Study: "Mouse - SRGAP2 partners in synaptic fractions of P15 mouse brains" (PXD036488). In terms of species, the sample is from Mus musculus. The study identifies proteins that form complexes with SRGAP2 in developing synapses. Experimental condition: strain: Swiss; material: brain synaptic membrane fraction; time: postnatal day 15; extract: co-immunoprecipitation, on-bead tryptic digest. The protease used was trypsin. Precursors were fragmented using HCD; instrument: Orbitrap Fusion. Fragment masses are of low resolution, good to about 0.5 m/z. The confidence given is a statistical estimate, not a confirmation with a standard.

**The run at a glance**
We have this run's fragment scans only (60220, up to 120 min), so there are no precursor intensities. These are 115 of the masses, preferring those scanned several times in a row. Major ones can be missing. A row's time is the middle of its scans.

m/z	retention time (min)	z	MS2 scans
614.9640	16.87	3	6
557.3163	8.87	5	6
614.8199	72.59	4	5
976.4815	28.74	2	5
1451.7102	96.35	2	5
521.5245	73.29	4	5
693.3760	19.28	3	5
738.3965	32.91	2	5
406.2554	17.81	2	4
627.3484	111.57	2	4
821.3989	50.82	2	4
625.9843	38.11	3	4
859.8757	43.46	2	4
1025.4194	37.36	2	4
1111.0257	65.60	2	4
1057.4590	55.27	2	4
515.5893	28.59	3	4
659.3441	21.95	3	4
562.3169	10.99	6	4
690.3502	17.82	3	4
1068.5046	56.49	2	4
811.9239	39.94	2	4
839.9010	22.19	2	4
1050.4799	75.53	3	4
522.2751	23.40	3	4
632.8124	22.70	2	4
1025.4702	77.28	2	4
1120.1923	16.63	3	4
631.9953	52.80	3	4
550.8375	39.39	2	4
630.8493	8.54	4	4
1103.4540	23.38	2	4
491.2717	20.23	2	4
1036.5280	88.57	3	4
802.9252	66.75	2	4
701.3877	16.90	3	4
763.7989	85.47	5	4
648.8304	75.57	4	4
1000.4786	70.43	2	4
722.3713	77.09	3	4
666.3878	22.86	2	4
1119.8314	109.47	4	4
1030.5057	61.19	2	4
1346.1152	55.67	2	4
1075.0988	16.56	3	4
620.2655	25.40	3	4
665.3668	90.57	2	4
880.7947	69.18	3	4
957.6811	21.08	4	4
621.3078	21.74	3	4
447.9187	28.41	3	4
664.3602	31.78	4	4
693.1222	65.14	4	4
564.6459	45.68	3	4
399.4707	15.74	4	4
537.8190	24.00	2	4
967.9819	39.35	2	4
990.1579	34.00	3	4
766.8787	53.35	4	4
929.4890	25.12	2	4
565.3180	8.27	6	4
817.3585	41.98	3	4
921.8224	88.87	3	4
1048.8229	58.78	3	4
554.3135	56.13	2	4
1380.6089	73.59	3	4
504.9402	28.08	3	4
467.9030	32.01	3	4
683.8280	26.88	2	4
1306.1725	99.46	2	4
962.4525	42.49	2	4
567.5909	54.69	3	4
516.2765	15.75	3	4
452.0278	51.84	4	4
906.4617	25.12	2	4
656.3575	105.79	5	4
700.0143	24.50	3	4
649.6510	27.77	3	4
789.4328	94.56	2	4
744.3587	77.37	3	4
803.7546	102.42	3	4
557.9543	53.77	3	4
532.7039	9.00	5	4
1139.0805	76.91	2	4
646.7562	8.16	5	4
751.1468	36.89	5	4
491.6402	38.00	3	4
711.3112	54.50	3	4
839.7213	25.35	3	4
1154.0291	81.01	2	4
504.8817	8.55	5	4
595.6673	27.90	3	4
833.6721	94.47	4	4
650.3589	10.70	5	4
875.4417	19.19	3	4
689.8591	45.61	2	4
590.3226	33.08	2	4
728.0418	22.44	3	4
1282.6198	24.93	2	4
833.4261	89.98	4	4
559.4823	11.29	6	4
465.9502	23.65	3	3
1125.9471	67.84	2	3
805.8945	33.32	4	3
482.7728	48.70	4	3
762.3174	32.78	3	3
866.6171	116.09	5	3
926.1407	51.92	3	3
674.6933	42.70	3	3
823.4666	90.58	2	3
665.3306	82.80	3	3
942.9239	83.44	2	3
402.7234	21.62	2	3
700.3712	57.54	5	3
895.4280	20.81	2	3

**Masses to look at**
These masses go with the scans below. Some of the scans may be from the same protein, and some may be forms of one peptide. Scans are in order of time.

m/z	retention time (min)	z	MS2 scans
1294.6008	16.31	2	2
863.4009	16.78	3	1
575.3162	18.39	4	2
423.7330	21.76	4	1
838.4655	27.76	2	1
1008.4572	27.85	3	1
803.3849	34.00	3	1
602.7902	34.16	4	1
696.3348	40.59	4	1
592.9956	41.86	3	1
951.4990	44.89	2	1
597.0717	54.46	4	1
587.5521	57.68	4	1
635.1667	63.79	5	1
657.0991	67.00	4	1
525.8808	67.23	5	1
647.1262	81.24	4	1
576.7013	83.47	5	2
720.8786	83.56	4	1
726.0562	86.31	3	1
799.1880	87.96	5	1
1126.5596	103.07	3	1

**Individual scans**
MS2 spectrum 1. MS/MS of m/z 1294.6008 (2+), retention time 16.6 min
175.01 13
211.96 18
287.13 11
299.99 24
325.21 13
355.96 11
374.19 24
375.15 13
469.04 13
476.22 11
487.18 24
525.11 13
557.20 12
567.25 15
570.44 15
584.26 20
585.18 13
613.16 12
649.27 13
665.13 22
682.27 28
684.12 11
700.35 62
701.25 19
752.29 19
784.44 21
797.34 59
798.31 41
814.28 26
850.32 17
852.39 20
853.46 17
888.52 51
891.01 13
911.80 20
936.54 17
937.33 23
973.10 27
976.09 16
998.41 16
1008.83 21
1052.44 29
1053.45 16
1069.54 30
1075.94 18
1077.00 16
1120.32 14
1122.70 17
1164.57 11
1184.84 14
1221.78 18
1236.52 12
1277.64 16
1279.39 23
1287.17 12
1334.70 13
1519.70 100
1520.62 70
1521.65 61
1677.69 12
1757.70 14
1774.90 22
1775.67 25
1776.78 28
Proposed sequence: STGQLNVNPGTPGSGGGGGGSGNTTTAER [high]
Peak annotations:
- y18, 1519.70
- y18 13C, 1520.62
- b7, 700.35
- b8-NH3, 797.34
- b11, 1069.54
- b11-NH3, 1052.44
- b7-H2O, 682.27
- b8, 814.28
- b4, 374.19
- b5, 487.18
- y21, 1774.90
- b6-NH3, 584.26
- b7 13C, 701.25
- y14, 1221.78
- y9, 936.54
- b11-NH3 13C, 1053.45
- y21-NH3, 1757.70
- y1, 175.01
- y20, 1677.69
- y2-NH3, 287.13
- y4, 476.22
- y13, 1164.57

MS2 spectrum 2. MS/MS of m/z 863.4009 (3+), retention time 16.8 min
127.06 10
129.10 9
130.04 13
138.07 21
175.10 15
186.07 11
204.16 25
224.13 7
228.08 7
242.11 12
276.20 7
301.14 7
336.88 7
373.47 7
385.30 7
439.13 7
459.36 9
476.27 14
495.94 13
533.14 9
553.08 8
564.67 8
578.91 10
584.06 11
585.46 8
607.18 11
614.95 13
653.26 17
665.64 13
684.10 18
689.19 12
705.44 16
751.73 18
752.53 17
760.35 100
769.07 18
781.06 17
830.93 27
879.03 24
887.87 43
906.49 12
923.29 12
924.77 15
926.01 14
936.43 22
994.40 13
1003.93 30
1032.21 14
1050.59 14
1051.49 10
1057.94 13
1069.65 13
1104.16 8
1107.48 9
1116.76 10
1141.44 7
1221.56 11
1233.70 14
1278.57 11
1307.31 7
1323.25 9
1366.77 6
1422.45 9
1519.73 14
The same neutral mass as scan 1, in a different charge state and at about the same time. Shared peaks include that scan's b11, y1, y4, y9, y14 and y18.
Proposed sequence: STGQLNVNPGTPGSGGGGGGSGNTTTAER [high]
Peak annotations:
- y18²⁺, 760.35
- y21²⁺, 887.87
- y21-H2O²⁺, 879.03
- y9, 936.43
- y1, 175.10
- y4, 476.27
- y18, 1519.73
- y11, 1050.59
- b11, 1069.65
- y23²⁺, 994.40
- y15, 1278.57
- y14, 1221.56
- y12, 1107.48
- b3-H2O, 228.08
- b6²⁺, 301.14

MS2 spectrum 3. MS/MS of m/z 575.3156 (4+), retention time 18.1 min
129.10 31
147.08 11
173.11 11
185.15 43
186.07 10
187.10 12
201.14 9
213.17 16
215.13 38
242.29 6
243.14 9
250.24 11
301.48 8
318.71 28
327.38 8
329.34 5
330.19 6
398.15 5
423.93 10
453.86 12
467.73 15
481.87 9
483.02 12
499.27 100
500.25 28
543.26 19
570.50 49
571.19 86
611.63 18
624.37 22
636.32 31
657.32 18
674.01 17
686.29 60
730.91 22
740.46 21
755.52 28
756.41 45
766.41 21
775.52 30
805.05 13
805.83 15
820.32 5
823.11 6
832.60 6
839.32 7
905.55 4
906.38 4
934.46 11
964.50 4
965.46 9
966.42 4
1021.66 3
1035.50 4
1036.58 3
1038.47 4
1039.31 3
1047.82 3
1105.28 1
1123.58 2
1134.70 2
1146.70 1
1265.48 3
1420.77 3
Proposed sequence: ELSHRLQGSGVTVNALHPGVAR [very high]
Peak annotations:
- y5, 499.27
- parent-H2O⁴⁺, 571.19
- y20³⁺, 686.29
- a2, 215.13
- y6, 636.32
- b15²⁺, 775.52
- y5 13C, 500.25
- y6²⁺, 318.71
- b12-H2O²⁺, 624.37
- b14-H2O²⁺, 730.91
- b15-H2O²⁺, 766.41
- y19³⁺, 657.32
- y18³⁺, 611.63
- b13-H2O²⁺, 674.01
- y9²⁺, 467.73
- y5²⁺, 250.24
- y3²⁺, 173.11
- y9, 934.46
- b2, 243.14
- b16-H2O²⁺, 823.11
- b3, 330.19
- y8, 820.32
- b12, 1265.48
- y11, 1134.70
- b11-H2O, 1146.70

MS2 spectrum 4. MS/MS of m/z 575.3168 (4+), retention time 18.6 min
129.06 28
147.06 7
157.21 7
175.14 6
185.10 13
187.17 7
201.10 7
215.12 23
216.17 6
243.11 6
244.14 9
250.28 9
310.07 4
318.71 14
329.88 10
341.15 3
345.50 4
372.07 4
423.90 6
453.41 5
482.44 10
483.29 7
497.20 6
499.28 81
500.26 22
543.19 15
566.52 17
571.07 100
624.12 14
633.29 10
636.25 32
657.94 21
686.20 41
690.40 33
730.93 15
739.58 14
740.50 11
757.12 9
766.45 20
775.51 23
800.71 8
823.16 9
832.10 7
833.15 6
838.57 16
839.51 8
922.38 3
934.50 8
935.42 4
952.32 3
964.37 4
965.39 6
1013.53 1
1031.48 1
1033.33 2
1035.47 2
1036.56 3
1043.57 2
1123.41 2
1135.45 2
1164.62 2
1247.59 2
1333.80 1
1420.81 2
The same precursor as scan 3. Shared peaks include that scan's b3, b15²⁺, y5, y5²⁺, y6, y6²⁺, y9 and y20³⁺.
Proposed sequence: ELSHRLQGSGVTVNALHPGVAR [very high]
Peak annotations:
- parent-H2O⁴⁺, 571.07
- y5, 499.28
- y20³⁺, 686.20
- y6, 636.25
- b15²⁺, 775.51
- a2, 215.12
- y5 13C, 500.26
- b15-H2O²⁺, 766.45
- y17²⁺, 838.57
- b14-H2O²⁺, 730.93
- y6²⁺, 318.71
- b14²⁺, 739.58
- b12-H2O²⁺, 624.12
- b3, 329.88
- b12²⁺ or b18³⁺, 633.29
- b16-H2O²⁺, 823.16
- y5²⁺, 250.28
- y9, 934.50
- b16²⁺, 832.10
- y1, 175.14
- b2, 243.11
- y9 13C, 935.42
- b11, 1164.62
- y10, 1033.33

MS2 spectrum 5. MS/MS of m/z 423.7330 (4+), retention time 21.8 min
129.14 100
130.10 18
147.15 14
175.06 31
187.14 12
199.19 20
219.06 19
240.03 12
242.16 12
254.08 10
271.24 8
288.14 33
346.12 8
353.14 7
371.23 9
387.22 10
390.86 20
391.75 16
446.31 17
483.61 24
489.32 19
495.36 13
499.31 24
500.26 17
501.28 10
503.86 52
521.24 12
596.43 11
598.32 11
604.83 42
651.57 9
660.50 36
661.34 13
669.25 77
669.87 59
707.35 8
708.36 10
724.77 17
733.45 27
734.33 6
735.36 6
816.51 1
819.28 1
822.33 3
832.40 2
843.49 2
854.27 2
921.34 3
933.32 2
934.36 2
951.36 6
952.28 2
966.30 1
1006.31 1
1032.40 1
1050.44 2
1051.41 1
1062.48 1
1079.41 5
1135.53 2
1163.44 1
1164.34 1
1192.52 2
Proposed sequence: ILKESDDRFSNVIR [very high]
Peak annotations:
- y11²⁺, 669.25
- y8²⁺, 503.86
- y10²⁺, 604.83
- y11-H2O²⁺, 660.50
- y2, 288.14
- y1, 175.06
- y12²⁺, 733.45
- a2, 199.19
- y12³⁺, 489.32
- y7²⁺, 446.31
- b10²⁺, 596.43
- y3, 387.22
- y2-NH3, 271.24
- y6, 735.36

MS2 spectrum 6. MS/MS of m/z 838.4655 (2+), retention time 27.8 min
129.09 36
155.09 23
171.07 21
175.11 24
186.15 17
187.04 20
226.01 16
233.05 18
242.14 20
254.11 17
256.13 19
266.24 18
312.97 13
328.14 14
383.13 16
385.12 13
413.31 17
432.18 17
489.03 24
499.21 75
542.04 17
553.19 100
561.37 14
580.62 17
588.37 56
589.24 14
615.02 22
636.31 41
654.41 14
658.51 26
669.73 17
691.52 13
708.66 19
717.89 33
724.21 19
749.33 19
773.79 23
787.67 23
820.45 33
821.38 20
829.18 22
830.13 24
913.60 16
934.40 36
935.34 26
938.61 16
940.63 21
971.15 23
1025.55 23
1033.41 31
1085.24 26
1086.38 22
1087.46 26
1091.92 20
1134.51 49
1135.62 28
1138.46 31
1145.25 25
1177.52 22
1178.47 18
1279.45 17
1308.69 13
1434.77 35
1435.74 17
Compared with scan 3, this peptide measures about 622.32 Da lighter. Recurring here: that scan's y5, y6, y8, y9 and y11.
Proposed sequence: LQGSGVTVNALHPGVAR [very high]
Peak annotations:
- y5, 499.21
- y11, 1134.51
- y6, 636.31
- y9, 934.40
- y15, 1434.77
- y8, 820.45
- y15²⁺, 717.89
- y10, 1033.41
- y11 13C, 1135.62
- y9 13C, 935.34
- y1, 175.11
- b12, 1177.52
- b2, 242.14
- y8 13C, 821.38
- b8-H2O, 724.21
- y7, 749.33
- b12 13C, 1178.47
- y15 13C, 1435.74
- b6, 542.04
- y3-NH3, 328.14
- y4-NH3, 385.12

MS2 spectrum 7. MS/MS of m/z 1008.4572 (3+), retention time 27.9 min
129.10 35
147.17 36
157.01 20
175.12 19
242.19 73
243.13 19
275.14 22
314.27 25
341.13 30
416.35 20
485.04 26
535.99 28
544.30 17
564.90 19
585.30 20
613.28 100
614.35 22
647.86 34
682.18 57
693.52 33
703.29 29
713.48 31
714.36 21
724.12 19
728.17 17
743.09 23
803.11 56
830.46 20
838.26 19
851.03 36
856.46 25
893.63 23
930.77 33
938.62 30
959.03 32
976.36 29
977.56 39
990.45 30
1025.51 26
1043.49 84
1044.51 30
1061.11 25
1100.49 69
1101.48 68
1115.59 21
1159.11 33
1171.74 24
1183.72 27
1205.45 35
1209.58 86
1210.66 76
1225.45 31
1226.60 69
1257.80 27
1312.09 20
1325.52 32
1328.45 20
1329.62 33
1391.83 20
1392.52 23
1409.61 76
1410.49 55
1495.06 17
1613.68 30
Proposed sequence: IQVSSEKEAAPDTGAEPSPEDSDPTYSSK via the M+1 peak [high]
Peak annotations:
- y11²⁺, 613.28
- b10, 1043.49
- y13, 1409.61
- b2, 242.19
- y6, 682.18
- y13 13C, 1410.49
- y1, 147.17
- y1-H2O, 129.10
- y11, 1225.45
- b10 13C, 1044.51
- y19²⁺, 990.45
- b3, 341.13
- b16, 1613.68
- b10-H2O, 1025.51
- b21-H2O²⁺, 1061.11
- y13-NH3, 1392.52
- b15²⁺, 743.09
- y5, 585.30
- y10²⁺, 564.90

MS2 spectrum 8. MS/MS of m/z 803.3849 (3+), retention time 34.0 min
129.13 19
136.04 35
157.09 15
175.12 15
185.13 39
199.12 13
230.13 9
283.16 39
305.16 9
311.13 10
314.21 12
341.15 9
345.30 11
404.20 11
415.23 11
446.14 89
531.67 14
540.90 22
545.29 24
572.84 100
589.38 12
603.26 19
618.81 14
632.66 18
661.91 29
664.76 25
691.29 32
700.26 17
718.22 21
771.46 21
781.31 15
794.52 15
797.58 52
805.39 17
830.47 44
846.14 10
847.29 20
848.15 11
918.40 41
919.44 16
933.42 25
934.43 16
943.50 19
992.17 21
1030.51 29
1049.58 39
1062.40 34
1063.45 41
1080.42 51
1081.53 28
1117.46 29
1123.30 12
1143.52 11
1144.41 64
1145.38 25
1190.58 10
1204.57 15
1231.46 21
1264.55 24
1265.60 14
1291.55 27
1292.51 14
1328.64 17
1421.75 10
Proposed sequence: YFDGLREKAPSPEAEDEEVAR [very high]
Peak annotations:
- y10²⁺, 572.84
- y10, 1144.41
- parent-H2O³⁺, 797.58
- b9, 1080.42
- y8, 918.40
- b9-NH3, 1063.45
- y19²⁺, 1049.58
- a2, 283.16
- immonium Y, 136.04
- b9-H2O, 1062.40
- y13-H2O²⁺, 691.29
- b20²⁺, 1117.46
- y18³⁺, 661.91
- b9 13C, 1081.53
- y12²⁺, 664.76
- y10 13C, 1145.38
- b11, 1264.55
- b9²⁺, 540.90
- y18²⁺, 992.17
- y11, 1231.46
- y6, 718.22
- y7, 847.29
- y5, 603.26
- b11²⁺, 632.66
- y12, 1328.64
- y8 13C, 919.44
- y1-H2O, 157.09
- y1, 175.12
- b14²⁺, 781.31
- b11 13C, 1265.60
- y20²⁺, 1123.30
- b10²⁺, 589.38
- y7 13C, 848.15
- y3, 345.30
- b15²⁺, 846.14
- b2, 311.13

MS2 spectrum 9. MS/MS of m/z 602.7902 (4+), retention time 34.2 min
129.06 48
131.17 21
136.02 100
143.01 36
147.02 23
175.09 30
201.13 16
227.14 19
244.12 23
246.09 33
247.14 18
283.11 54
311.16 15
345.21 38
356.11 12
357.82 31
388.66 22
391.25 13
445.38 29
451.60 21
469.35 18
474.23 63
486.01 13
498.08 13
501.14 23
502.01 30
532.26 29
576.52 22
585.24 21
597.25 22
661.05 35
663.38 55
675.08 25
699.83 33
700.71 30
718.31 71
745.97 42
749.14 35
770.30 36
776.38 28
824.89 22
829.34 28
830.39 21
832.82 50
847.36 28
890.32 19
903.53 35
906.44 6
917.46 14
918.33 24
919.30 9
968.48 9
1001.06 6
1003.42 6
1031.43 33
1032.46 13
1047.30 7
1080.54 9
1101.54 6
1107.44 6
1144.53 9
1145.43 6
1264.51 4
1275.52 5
The same neutral mass as scan 8, in a different charge state and at about the same time. The peaks in common include that scan's b9, b11, y1, y3, y6, y7, y8 and y10.
Proposed sequence: YFDGLREKAPSPEAEDEEVAR [very high]
Peak annotations:
- immonium Y, 136.02
- y6, 718.31
- y4, 474.23
- a2, 283.11
- b13²⁺, 745.97
- y3, 345.21
- y20³⁺, 749.14
- b16²⁺, 903.53
- y2, 246.09
- y1, 175.09
- y7, 847.36
- y7-H2O or y15²⁺, 829.34
- y8, 918.33
- y5-H2O, 585.24
- b2, 311.16
- b9, 1080.54
- y10, 1144.53
- y8 13C, 919.30
- y9, 1047.30
- y10 13C, 1145.43
- b11, 1264.51

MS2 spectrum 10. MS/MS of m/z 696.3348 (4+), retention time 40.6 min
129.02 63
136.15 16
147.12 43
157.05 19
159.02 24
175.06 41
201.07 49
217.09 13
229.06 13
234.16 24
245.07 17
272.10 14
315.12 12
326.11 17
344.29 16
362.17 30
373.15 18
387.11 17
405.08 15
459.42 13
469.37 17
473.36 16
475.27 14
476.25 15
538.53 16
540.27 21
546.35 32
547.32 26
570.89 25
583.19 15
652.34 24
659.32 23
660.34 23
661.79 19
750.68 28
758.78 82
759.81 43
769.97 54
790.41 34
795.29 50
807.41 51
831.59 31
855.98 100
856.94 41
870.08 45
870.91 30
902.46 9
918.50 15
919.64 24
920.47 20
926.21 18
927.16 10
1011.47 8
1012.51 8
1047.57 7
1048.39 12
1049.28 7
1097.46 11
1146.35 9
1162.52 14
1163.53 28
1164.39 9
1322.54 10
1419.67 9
Proposed sequence: SSDDAGPGAWKPPPPPQSSKPSFSAMR [very high]
Peak annotations:
- y16²⁺, 855.98
- y14²⁺, 758.78
- y22³⁺, 769.97
- y15²⁺, 807.41
- y7, 795.29
- y25³⁺ or b26³⁺, 870.08
- a2, 147.12
- y1 or b2, 175.06
- immonium W, 159.02
- a8, 659.32
- y12²⁺, 661.79
- b2-H2O or y1-H2O, 157.05
- b10-H2O, 926.21
- b4-H2O, 387.11
- b8²⁺, 344.29
- b4, 405.08
- b5, 476.25
- b3-H2O, 272.10
- y19²⁺, 1048.39
- y10, 1097.46
- b10-H2O 13C, 927.16
- y12, 1322.54
- y13, 1419.67

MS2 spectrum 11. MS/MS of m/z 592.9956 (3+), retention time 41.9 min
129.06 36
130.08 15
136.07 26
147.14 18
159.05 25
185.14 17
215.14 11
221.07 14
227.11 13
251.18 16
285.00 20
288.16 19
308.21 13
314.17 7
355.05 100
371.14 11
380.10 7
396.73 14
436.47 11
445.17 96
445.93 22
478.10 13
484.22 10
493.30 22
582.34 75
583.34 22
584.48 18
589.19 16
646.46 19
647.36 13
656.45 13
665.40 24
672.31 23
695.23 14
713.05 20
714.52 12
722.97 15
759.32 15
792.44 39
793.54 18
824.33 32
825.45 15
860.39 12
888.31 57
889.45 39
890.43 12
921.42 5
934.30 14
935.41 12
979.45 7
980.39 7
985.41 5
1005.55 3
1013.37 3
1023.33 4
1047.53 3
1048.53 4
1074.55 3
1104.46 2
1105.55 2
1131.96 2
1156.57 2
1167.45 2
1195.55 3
Proposed sequence: TM(+15.99)RPGLSEPPLPPLQK [high]
Peak annotations:
- y8²⁺ or b8²⁺, 445.17
- y5, 582.34
- b8, 888.31
- y7, 792.44
- y1-H2O, 129.06
- b6, 672.31
- b9²⁺, 493.30
- y5 13C, 583.34
- y7 13C, 793.54
- y1, 147.14
- b7, 759.32
- y7²⁺, 396.73
- a2, 221.07
- b13²⁺ or y6, 695.23
- y3-NH3, 371.14
- b4-H2O or b9-H2O²⁺, 484.22
- b7²⁺, 380.10
- b9, 985.41
- b11, 1195.55
- y10, 1105.55

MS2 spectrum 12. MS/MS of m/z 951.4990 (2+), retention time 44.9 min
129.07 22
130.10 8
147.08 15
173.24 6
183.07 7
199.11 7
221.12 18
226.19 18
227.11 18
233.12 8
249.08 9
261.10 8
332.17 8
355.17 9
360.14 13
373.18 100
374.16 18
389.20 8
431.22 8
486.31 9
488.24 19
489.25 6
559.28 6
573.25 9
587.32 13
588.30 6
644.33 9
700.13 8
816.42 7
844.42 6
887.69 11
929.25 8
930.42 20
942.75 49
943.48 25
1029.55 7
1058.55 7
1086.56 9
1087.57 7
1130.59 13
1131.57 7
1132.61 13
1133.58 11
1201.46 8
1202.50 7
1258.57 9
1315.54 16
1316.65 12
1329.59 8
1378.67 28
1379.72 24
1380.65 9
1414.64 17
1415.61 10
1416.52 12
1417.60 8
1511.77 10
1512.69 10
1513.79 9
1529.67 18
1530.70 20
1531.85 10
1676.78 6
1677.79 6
Proposed sequence: KPYVVNDLEAEASLPEK [very high]
Peak annotations:
- y3, 373.18
- parent-H2O²⁺, 942.75
- parent-NH3²⁺, 943.48
- y1-H2O, 129.07
- b14 13C, 1530.70
- b4, 488.24
- b14, 1529.67
- b2, 226.19
- y3 13C, 374.16
- y13, 1414.64
- y12, 1315.54
- y1, 147.08
- b5, 587.32
- b13, 1416.52
- y12 13C, 1316.65
- y16²⁺, 887.69
- y13 13C, 1415.61
- b14-H2O, 1511.77
- y5, 573.25
- y6, 644.33
- y14, 1513.79
- y4, 486.31
- y10, 1086.56
- b11, 1258.57
- y3-H2O, 355.17
- b3, 389.20
- y11, 1201.46
- b13 13C, 1417.60
- b12, 1329.59
- y10 13C, 1087.57
- b7, 816.42
- b9, 1058.55
- y11 13C, 1202.50
- b5 13C, 588.30
- y8, 844.42
- y15, 1676.78
- a5, 559.28
- b4 13C, 489.25
- y15 13C, 1677.79

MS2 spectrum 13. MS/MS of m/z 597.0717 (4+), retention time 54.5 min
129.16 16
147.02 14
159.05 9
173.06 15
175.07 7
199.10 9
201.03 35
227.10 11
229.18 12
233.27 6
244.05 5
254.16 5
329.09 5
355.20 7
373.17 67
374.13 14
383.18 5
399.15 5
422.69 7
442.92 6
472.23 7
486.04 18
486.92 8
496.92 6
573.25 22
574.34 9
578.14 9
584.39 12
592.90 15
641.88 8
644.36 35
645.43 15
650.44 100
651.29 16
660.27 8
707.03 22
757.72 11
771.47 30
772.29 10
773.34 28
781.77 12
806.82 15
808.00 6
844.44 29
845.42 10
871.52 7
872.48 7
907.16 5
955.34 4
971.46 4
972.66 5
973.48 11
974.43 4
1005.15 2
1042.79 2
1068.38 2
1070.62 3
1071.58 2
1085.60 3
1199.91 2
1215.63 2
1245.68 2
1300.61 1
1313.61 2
Against scan 12, this peptide measures about 483.27 Da heavier. Shared peaks include that scan's y1, y3, y5, y6 and y8. Moved by the same mass: that scan's b3 to 872.48 (b7 here), b4 to 971.46 (b8 here), b5 to 1070.62 (b9 here).
Proposed sequence: DLVRKPYVVNDLEAEASLPEK [very high]
Peak annotations:
- b11²⁺, 650.44
- y3, 373.17
- y6, 644.36
- a2, 201.03
- b13²⁺, 771.47
- y8, 844.44
- y7, 773.34
- y5, 573.25
- b12²⁺, 707.03
- y1-H2O, 129.16
- y6 13C, 645.43
- b14²⁺, 806.82
- y3 13C, 374.13
- y1, 147.02
- b2, 229.18
- y20³⁺ or y14²⁺, 757.72
- y9, 973.48
- y8 13C, 845.42
- y5 13C, 574.34
- b15²⁺, 871.52
- b7, 872.48
- y8²⁺, 422.69
- b16²⁺, 907.16
- y9 13C, 974.43
- b8, 971.46
- b9, 1070.62
- b9 13C, 1071.58

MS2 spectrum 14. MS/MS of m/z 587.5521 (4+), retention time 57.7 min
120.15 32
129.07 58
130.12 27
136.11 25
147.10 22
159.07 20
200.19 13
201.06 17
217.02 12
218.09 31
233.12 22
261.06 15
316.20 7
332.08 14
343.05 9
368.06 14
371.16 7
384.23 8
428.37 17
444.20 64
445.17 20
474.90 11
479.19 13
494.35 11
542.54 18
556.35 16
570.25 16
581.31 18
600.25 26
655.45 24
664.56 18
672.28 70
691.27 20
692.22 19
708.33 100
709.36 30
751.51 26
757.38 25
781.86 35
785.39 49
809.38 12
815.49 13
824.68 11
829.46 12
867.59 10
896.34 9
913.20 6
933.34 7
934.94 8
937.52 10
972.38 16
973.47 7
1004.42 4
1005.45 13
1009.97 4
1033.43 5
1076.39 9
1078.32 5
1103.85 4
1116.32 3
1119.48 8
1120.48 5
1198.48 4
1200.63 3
Proposed sequence: KVTVEDLFSEDFKIHDPEAK [very high]
Peak annotations:
- y12²⁺, 708.33
- b6, 672.28
- y4, 444.20
- y1-H2O, 129.07
- b7, 785.39
- y13²⁺, 781.86
- immonium F, 120.15
- y2, 218.09
- y10²⁺, 600.25
- a7, 757.38
- y1, 147.10
- y4 13C, 445.17
- y2-NH3, 201.06
- b4, 428.37
- a2 or y2-H2O, 200.19
- y14-H2O²⁺, 829.46
- y7, 809.38
- y8, 937.52
- y15²⁺, 896.34
- y17²⁺, 1009.97

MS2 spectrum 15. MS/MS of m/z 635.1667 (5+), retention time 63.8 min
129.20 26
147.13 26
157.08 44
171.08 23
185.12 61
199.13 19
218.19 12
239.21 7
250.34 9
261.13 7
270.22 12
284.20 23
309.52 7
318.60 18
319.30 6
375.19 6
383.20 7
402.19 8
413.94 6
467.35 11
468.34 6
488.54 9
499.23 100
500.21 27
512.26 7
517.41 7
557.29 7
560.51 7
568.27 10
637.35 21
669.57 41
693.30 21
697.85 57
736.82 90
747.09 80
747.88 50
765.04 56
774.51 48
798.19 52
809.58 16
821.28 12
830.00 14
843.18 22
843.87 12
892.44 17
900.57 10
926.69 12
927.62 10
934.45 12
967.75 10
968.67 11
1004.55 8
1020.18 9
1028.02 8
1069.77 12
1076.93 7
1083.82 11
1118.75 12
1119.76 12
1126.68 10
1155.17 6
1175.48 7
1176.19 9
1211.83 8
Proposed sequence: LAVVLFTKELSHRLQGSGVTVNALHPGVAR via the M+2 peak [very high]
Peak annotations:
- y5, 499.23
- b2, 185.12
- a2 or y1-H2O, 157.08
- y5 13C, 500.21
- b3, 284.20
- y24³⁺, 843.18
- y6²⁺, 318.60
- y25³⁺, 892.44
- y23³⁺, 809.58
- y9, 934.45
- b21²⁺, 1118.75
- y5²⁺, 250.34
- y4, 402.19
- b22²⁺, 1175.48
- b4, 383.20
- y10²⁺, 517.41
- y7²⁺, 375.19

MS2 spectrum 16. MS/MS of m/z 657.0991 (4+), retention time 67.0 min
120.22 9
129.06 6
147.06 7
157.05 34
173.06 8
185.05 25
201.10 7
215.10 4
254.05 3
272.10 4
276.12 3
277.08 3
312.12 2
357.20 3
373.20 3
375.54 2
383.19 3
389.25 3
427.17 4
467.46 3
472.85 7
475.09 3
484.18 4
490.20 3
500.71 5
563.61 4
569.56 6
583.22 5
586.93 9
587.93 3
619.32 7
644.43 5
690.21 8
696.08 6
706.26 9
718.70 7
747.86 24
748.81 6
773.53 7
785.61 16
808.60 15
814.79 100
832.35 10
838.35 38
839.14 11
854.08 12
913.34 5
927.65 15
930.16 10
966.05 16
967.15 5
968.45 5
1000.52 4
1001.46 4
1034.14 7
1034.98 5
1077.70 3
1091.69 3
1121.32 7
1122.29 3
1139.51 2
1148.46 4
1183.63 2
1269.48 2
Proposed sequence: LASLSSHAAELEEDLDTARKDLIK [very high]
Peak annotations:
- y22³⁺, 814.79
- b9, 838.35
- a2, 157.05
- b2, 185.05
- y20³⁺, 747.86
- y21³⁺, 785.61
- y22-H2O³⁺, 808.60
- b18²⁺, 927.65
- y16²⁺, 930.16
- b16-H2O²⁺ or y23-H2O³⁺, 832.35
- y10²⁺, 586.93
- y1, 147.06
- y13²⁺, 773.53
- y18²⁺, 1034.14
- y1-H2O, 129.06
- b3, 272.10
- b10²⁺, 484.18
- y19²⁺, 1077.70
- b3-H2O, 254.05
- y3, 373.20

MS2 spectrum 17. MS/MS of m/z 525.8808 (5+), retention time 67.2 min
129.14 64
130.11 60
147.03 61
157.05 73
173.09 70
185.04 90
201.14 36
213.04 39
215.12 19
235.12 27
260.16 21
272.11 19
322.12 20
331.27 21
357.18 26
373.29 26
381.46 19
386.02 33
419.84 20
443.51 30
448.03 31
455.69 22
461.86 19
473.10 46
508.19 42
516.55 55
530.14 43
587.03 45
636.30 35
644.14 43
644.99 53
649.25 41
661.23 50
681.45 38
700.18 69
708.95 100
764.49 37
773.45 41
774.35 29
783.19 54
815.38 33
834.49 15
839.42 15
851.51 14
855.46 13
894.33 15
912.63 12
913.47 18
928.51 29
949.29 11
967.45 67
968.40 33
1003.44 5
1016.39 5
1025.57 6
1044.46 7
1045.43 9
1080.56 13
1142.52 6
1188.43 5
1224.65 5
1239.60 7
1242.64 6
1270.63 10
Same neutral mass as scan 16, in a different charge state and at about the same time. The peaks in common include scan 16's b2, b3, y1, y3, y10²⁺ and y13²⁺.
Proposed sequence: LASLSSHAAELEEDLDTARKDLIK [very high]
Peak annotations:
- y12²⁺, 708.95
- b2, 185.04
- a2, 157.05
- b10, 967.45
- y1-H2O, 129.14
- y1, 147.03
- y12³⁺ or y8²⁺, 473.10
- y10²⁺, 587.03
- y13²⁺, 773.45
- b10 13C, 968.40
- a4, 357.18
- y3, 373.29
- y2, 260.16
- b9²⁺, 419.84
- b3, 272.11
- y15²⁺, 894.33
- b11, 1080.56
- b10-H2O, 949.29
- y11-NH3, 1270.63

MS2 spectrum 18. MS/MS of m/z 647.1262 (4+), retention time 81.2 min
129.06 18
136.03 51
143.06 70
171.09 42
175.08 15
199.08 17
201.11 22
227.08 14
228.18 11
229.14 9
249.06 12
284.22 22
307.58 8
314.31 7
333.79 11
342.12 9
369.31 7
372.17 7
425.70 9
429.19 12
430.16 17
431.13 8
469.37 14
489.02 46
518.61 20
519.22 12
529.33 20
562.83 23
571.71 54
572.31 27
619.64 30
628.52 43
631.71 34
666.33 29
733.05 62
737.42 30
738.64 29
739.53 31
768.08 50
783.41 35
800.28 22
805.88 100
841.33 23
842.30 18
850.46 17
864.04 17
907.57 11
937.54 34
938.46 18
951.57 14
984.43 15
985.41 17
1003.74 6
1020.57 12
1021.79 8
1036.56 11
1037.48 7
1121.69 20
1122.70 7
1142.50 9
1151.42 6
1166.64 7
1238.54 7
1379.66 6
Proposed sequence: AVLSPIRGLLTPESDVSIAHVLAAR [very high]
Peak annotations:
- y23³⁺, 805.88
- a2, 143.06
- y14²⁺, 733.05
- y22³⁺, 768.08
- y14³⁺, 489.02
- b2, 171.09
- y15²⁺, 783.41
- y9, 937.54
- y21³⁺, 739.53
- y7 or b7, 737.42
- y12²⁺, 619.64
- y6, 666.33
- b3, 284.22
- b11, 1121.69
- y5, 529.33
- y9 13C, 938.46
- y4, 430.16
- y8, 850.46
- y1, 175.08
- b19-H2O²⁺, 951.57
- y9²⁺, 469.37
- y10, 1036.56
- b9, 907.57
- y6²⁺, 333.79
- y8²⁺, 425.70
- y12, 1238.54
- y10 13C, 1037.48
- b11 13C, 1122.70

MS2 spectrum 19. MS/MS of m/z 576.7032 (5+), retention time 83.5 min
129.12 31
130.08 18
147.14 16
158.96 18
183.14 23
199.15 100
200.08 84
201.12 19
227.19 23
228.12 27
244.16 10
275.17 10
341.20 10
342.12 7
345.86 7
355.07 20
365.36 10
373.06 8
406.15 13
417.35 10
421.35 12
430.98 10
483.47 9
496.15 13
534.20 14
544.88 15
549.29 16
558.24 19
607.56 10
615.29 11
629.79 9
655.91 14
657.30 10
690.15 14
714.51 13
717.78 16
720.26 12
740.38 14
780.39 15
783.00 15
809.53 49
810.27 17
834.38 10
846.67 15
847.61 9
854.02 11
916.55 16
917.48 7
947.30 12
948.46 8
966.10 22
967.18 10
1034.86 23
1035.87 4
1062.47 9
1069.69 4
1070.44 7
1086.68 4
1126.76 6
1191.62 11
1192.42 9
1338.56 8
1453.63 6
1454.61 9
Proposed sequence: IINLSSLAHVAGHIDFEDLNWQMKK [very high]
Peak annotations:
- a2, 199.15
- y21³⁺, 809.53
- y1-H2O, 129.12
- y17²⁺, 1034.86
- b2, 227.19
- y16²⁺, 966.10
- immonium W, 158.96
- y1, 147.14
- y15²⁺, 916.55
- b21³⁺, 783.00
- y17³⁺, 690.15
- y4, 534.20
- y3, 406.15
- y5, 720.26
- y7, 947.30
- y9, 1191.62
- y6, 834.38
- y2, 275.17
- b13²⁺, 657.30
- b3, 341.20
- y8, 1062.47
- y9 13C, 1192.42
- y10, 1338.56
- y7 13C, 948.46
- y18²⁺, 1070.44
- y19²⁺, 1126.76
- y11, 1453.63

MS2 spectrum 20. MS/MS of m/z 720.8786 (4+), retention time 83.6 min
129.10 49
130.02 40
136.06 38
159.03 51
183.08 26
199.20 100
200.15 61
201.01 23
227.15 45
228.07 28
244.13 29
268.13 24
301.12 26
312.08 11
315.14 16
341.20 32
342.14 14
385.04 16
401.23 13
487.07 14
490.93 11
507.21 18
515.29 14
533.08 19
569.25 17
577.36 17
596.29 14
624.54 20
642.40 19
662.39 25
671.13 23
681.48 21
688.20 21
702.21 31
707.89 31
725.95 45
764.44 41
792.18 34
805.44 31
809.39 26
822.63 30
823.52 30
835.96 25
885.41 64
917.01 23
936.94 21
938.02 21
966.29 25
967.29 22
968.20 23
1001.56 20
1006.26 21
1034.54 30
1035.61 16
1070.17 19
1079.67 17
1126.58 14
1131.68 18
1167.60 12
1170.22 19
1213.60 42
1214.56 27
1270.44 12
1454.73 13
Proposed sequence: IINLSSLAHVAGHIDFEDLNWQMKK via the M+1 peak [very high]
Peak annotations:
- a2, 199.20
- y23³⁺, 885.41
- immonium W, 159.03
- y1-H2O, 129.10
- b2, 227.15
- y21²⁺, 1213.60
- b3, 341.20
- y17²⁺, 1034.54
- b16-H2O²⁺, 835.96
- y16²⁺, 966.29
- y18²⁺, 1070.17
- y20²⁺, 1170.22
- y19²⁺, 1126.58
- y9²⁺, 596.29
- y22²⁺, 1270.44

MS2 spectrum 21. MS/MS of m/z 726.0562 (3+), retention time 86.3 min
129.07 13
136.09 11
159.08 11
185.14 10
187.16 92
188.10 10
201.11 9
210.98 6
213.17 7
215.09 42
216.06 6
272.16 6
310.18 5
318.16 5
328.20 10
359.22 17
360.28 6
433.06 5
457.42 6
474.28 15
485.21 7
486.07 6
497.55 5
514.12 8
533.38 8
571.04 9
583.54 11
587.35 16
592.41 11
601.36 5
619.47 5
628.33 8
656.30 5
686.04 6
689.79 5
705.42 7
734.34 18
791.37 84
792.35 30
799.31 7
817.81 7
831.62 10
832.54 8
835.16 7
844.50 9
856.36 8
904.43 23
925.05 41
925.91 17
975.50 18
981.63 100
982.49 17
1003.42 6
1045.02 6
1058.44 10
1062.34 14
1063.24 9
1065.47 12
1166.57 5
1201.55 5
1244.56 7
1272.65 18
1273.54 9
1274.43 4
Proposed sequence: TILWDRNNTSALGFLDIAR [very high]
Peak annotations:
- y17²⁺, 981.63
- a2, 187.16
- y7, 791.37
- b2, 215.09
- y16²⁺, 925.05
- y7 13C, 792.35
- y8, 904.43
- y9, 975.50
- b11, 1272.65
- y6, 734.34
- y3, 359.22
- y5, 587.35
- y4, 474.28
- b10-H2O²⁺, 592.41
- immonium W, 159.08
- b3, 328.20
- b11 13C, 1273.54
- b4, 514.12
- y3 13C, 360.28
- b10, 1201.55
- b3-H2O, 310.18

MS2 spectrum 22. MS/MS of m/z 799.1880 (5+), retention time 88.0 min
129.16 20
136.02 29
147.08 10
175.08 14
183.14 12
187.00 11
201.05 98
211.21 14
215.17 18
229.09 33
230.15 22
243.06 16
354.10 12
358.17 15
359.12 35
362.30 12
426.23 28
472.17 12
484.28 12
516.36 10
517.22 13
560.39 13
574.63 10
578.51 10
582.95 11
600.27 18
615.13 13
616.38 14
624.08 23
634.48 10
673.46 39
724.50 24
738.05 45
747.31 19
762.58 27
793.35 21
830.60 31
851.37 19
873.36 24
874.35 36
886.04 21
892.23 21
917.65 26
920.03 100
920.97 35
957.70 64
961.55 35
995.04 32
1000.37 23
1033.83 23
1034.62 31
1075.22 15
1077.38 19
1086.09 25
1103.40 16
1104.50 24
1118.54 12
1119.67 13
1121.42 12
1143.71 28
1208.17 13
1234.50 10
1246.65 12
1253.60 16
Proposed sequence: DIENQYETQITQIEHEVSSSGQEVQSSAKEVTQLR via the M+1 peak [moderate] or DIENQYETQITQIEHEVSSSGQ(+0.98)EVQSSAKEVTQLR [very low] or DIENQYETQITQ(+0.98)IEHEVSSSGQEVQSSAKEVTQLR [very low]
Peak annotations under the best match:
- y25³⁺, 920.03
- a2, 201.05
- y26³⁺, 957.70
- y13²⁺, 738.05
- y12²⁺, 673.46
- b7-H2O or y16²⁺, 874.35
- b2, 229.09
- y15²⁺, 830.60
- immonium Y, 136.02
- y21²⁺, 1143.71
- y17²⁺, 917.65
- y7, 873.36
- b9-NH3, 1104.50
- y27³⁺, 1000.37
- y11²⁺, 624.08
- b7, 892.23
- b5, 600.27
- b9-H2O, 1103.40
- y20²⁺, 1075.22
- b3, 358.17
- y5, 616.38
- y1, 175.08
- y4, 517.22
- y22²⁺, 1208.17
- b4, 472.17
- b9, 1121.42
- y11, 1246.65
- y10, 1118.54
- y9²⁺, 516.36
- b10, 1234.50

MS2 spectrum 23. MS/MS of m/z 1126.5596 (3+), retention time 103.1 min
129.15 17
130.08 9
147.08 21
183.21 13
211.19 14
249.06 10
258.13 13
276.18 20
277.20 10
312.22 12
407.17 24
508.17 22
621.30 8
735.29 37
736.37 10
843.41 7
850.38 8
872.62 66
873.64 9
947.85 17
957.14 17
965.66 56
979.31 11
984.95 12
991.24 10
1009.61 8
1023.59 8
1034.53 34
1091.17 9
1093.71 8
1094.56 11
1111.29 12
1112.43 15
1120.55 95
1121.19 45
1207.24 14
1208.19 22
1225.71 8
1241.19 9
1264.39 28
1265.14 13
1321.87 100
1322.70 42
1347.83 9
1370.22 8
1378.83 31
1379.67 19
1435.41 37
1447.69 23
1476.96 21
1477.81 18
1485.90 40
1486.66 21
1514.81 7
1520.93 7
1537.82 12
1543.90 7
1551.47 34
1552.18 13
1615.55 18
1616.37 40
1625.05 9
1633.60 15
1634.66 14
Proposed sequence: FEMEQNLRQGVDADINGLRQVLDNLTMEK via the M+1 peak [low] or FEMEQNLRQGVDADIN(+0.98)GLRQVLDNLTMEK [very low] or FEMEQNLRQGVDADINGLRQ(+0.98)VLDNLTMEK [very low]
Peak annotations under the best match:
- b23²⁺, 1321.87
- parent-H2O³⁺, 1120.55
- y15²⁺, 872.62
- y17²⁺, 965.66
- b26²⁺, 1485.90
- b25²⁺, 1435.41
- y6, 735.29
- b27²⁺, 1551.47
- b27³⁺ or y27³⁺, 1034.53
- b24²⁺, 1378.83
- b22²⁺, 1264.39
- y3, 407.17
- b12, 1447.69
- y4, 508.17
- y1, 147.08
- y2, 276.18
- y28²⁺ or b28²⁺, 1615.55
- y25³⁺, 947.85
- y1-H2O, 129.15
- b14, 1633.60
- b14 13C, 1634.66
- y2-H2O, 258.13
- y6 13C, 736.37
- a2, 249.06
- y24-H2O²⁺, 1347.83
- y7, 850.38
- y5, 621.30
- b22³⁺, 843.41

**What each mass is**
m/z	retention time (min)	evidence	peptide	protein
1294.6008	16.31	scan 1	STGQLNVNPGTPGSGGGGGGSGNTTTAER	Fry
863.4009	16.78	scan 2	STGQLNVNPGTPGSGGGGGGSGNTTTAER	Fry
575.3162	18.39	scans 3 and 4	ELSHRLQGSGVTVNALHPGVAR	Rdh13
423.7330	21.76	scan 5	ILKESDDRFSNVIR	Fry
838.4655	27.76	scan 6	LQGSGVTVNALHPGVAR	Rdh13
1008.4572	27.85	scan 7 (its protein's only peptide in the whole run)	IQVSSEKEAAPDTGAEPSPEDSDPTYSSK via the M+1 peak	Ccar2 (rests on one peptide)
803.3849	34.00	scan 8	YFDGLREKAPSPEAEDEEVAR	Rdh13
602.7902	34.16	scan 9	YFDGLREKAPSPEAEDEEVAR	Rdh13
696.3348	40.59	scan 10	SSDDAGPGAWKPPPPPQSSKPSFSAMR	Carmil3
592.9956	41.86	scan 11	TM(+15.99)RPGLSEPPLPPLQK	Carmil3
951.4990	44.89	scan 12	KPYVVNDLEAEASLPEK	Nop16
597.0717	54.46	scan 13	DLVRKPYVVNDLEAEASLPEK	Nop16
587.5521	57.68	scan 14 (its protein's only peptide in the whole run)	KVTVEDLFSEDFKIHDPEAK	Dpp6 (rests on one peptide)
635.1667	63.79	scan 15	LAVVLFTKELSHRLQGSGVTVNALHPGVAR via the M+2 peak	Rdh13
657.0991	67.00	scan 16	LASLSSHAAELEEDLDTARKDLIK	Ppfia1
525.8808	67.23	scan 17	LASLSSHAAELEEDLDTARKDLIK	Ppfia1
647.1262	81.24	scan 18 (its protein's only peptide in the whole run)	AVLSPIRGLLTPESDVSIAHVLAAR	Fam98c (rests on one peptide)
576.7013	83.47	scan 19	IINLSSLAHVAGHIDFEDLNWQMKK	Rdh13
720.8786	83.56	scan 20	IINLSSLAHVAGHIDFEDLNWQMKK via the M+1 peak	Rdh13
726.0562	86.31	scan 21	TILWDRNNTSALGFLDIAR	Carmil3
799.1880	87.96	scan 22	DIENQYETQITQIEHEVSSSGQEVQSSAKEVTQLR via the M+1 peak (modification uncertain)	KRT9 of Homo sapiens (or a close relative), a contaminant
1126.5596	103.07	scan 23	FEMEQNLRQGVDADINGLRQVLDNLTMEK via the M+1 peak (modification uncertain)	KRT9 of Homo sapiens (or a close relative), a contaminant

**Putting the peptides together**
- Scans 1, 2 and 5: 2 peptides of Protein furry homolog (Fry, E9Q8I9). These scans cover residues 1554-1567 and 1955-1983 of its 3020 residues.
- Scans 3, 4, 6, 8, 9, 15, 19 and 20: 5 peptides of Retinol dehydrogenase 13 (Rdh13, Q8CEE7). These scans cover residues 169-193, 205-234 and 287-307 of its 334 residues.
- Scans 10, 11 and 21: 3 peptides of Capping protein, Arp2/3 and myosin-I linker protein 3 (Carmil3, Q3UFQ8). These scans cover residues 601-619, 1033-1048 and 1193-1219 of its 1375 residues.
- Scans 12 and 13: 2 peptides of Nucleolar protein 16 (Nop16, Q9CPT5). These scans cover residues 86-106 of its 178 residues.
- Scans 22 and 23: 2 peptides of Keratin, type I cytoskeletal 9 (KRT9, P35527, Homo sapiens), a common contaminant. These scans cover residues 243-271 and 340-374 of its 623 residues.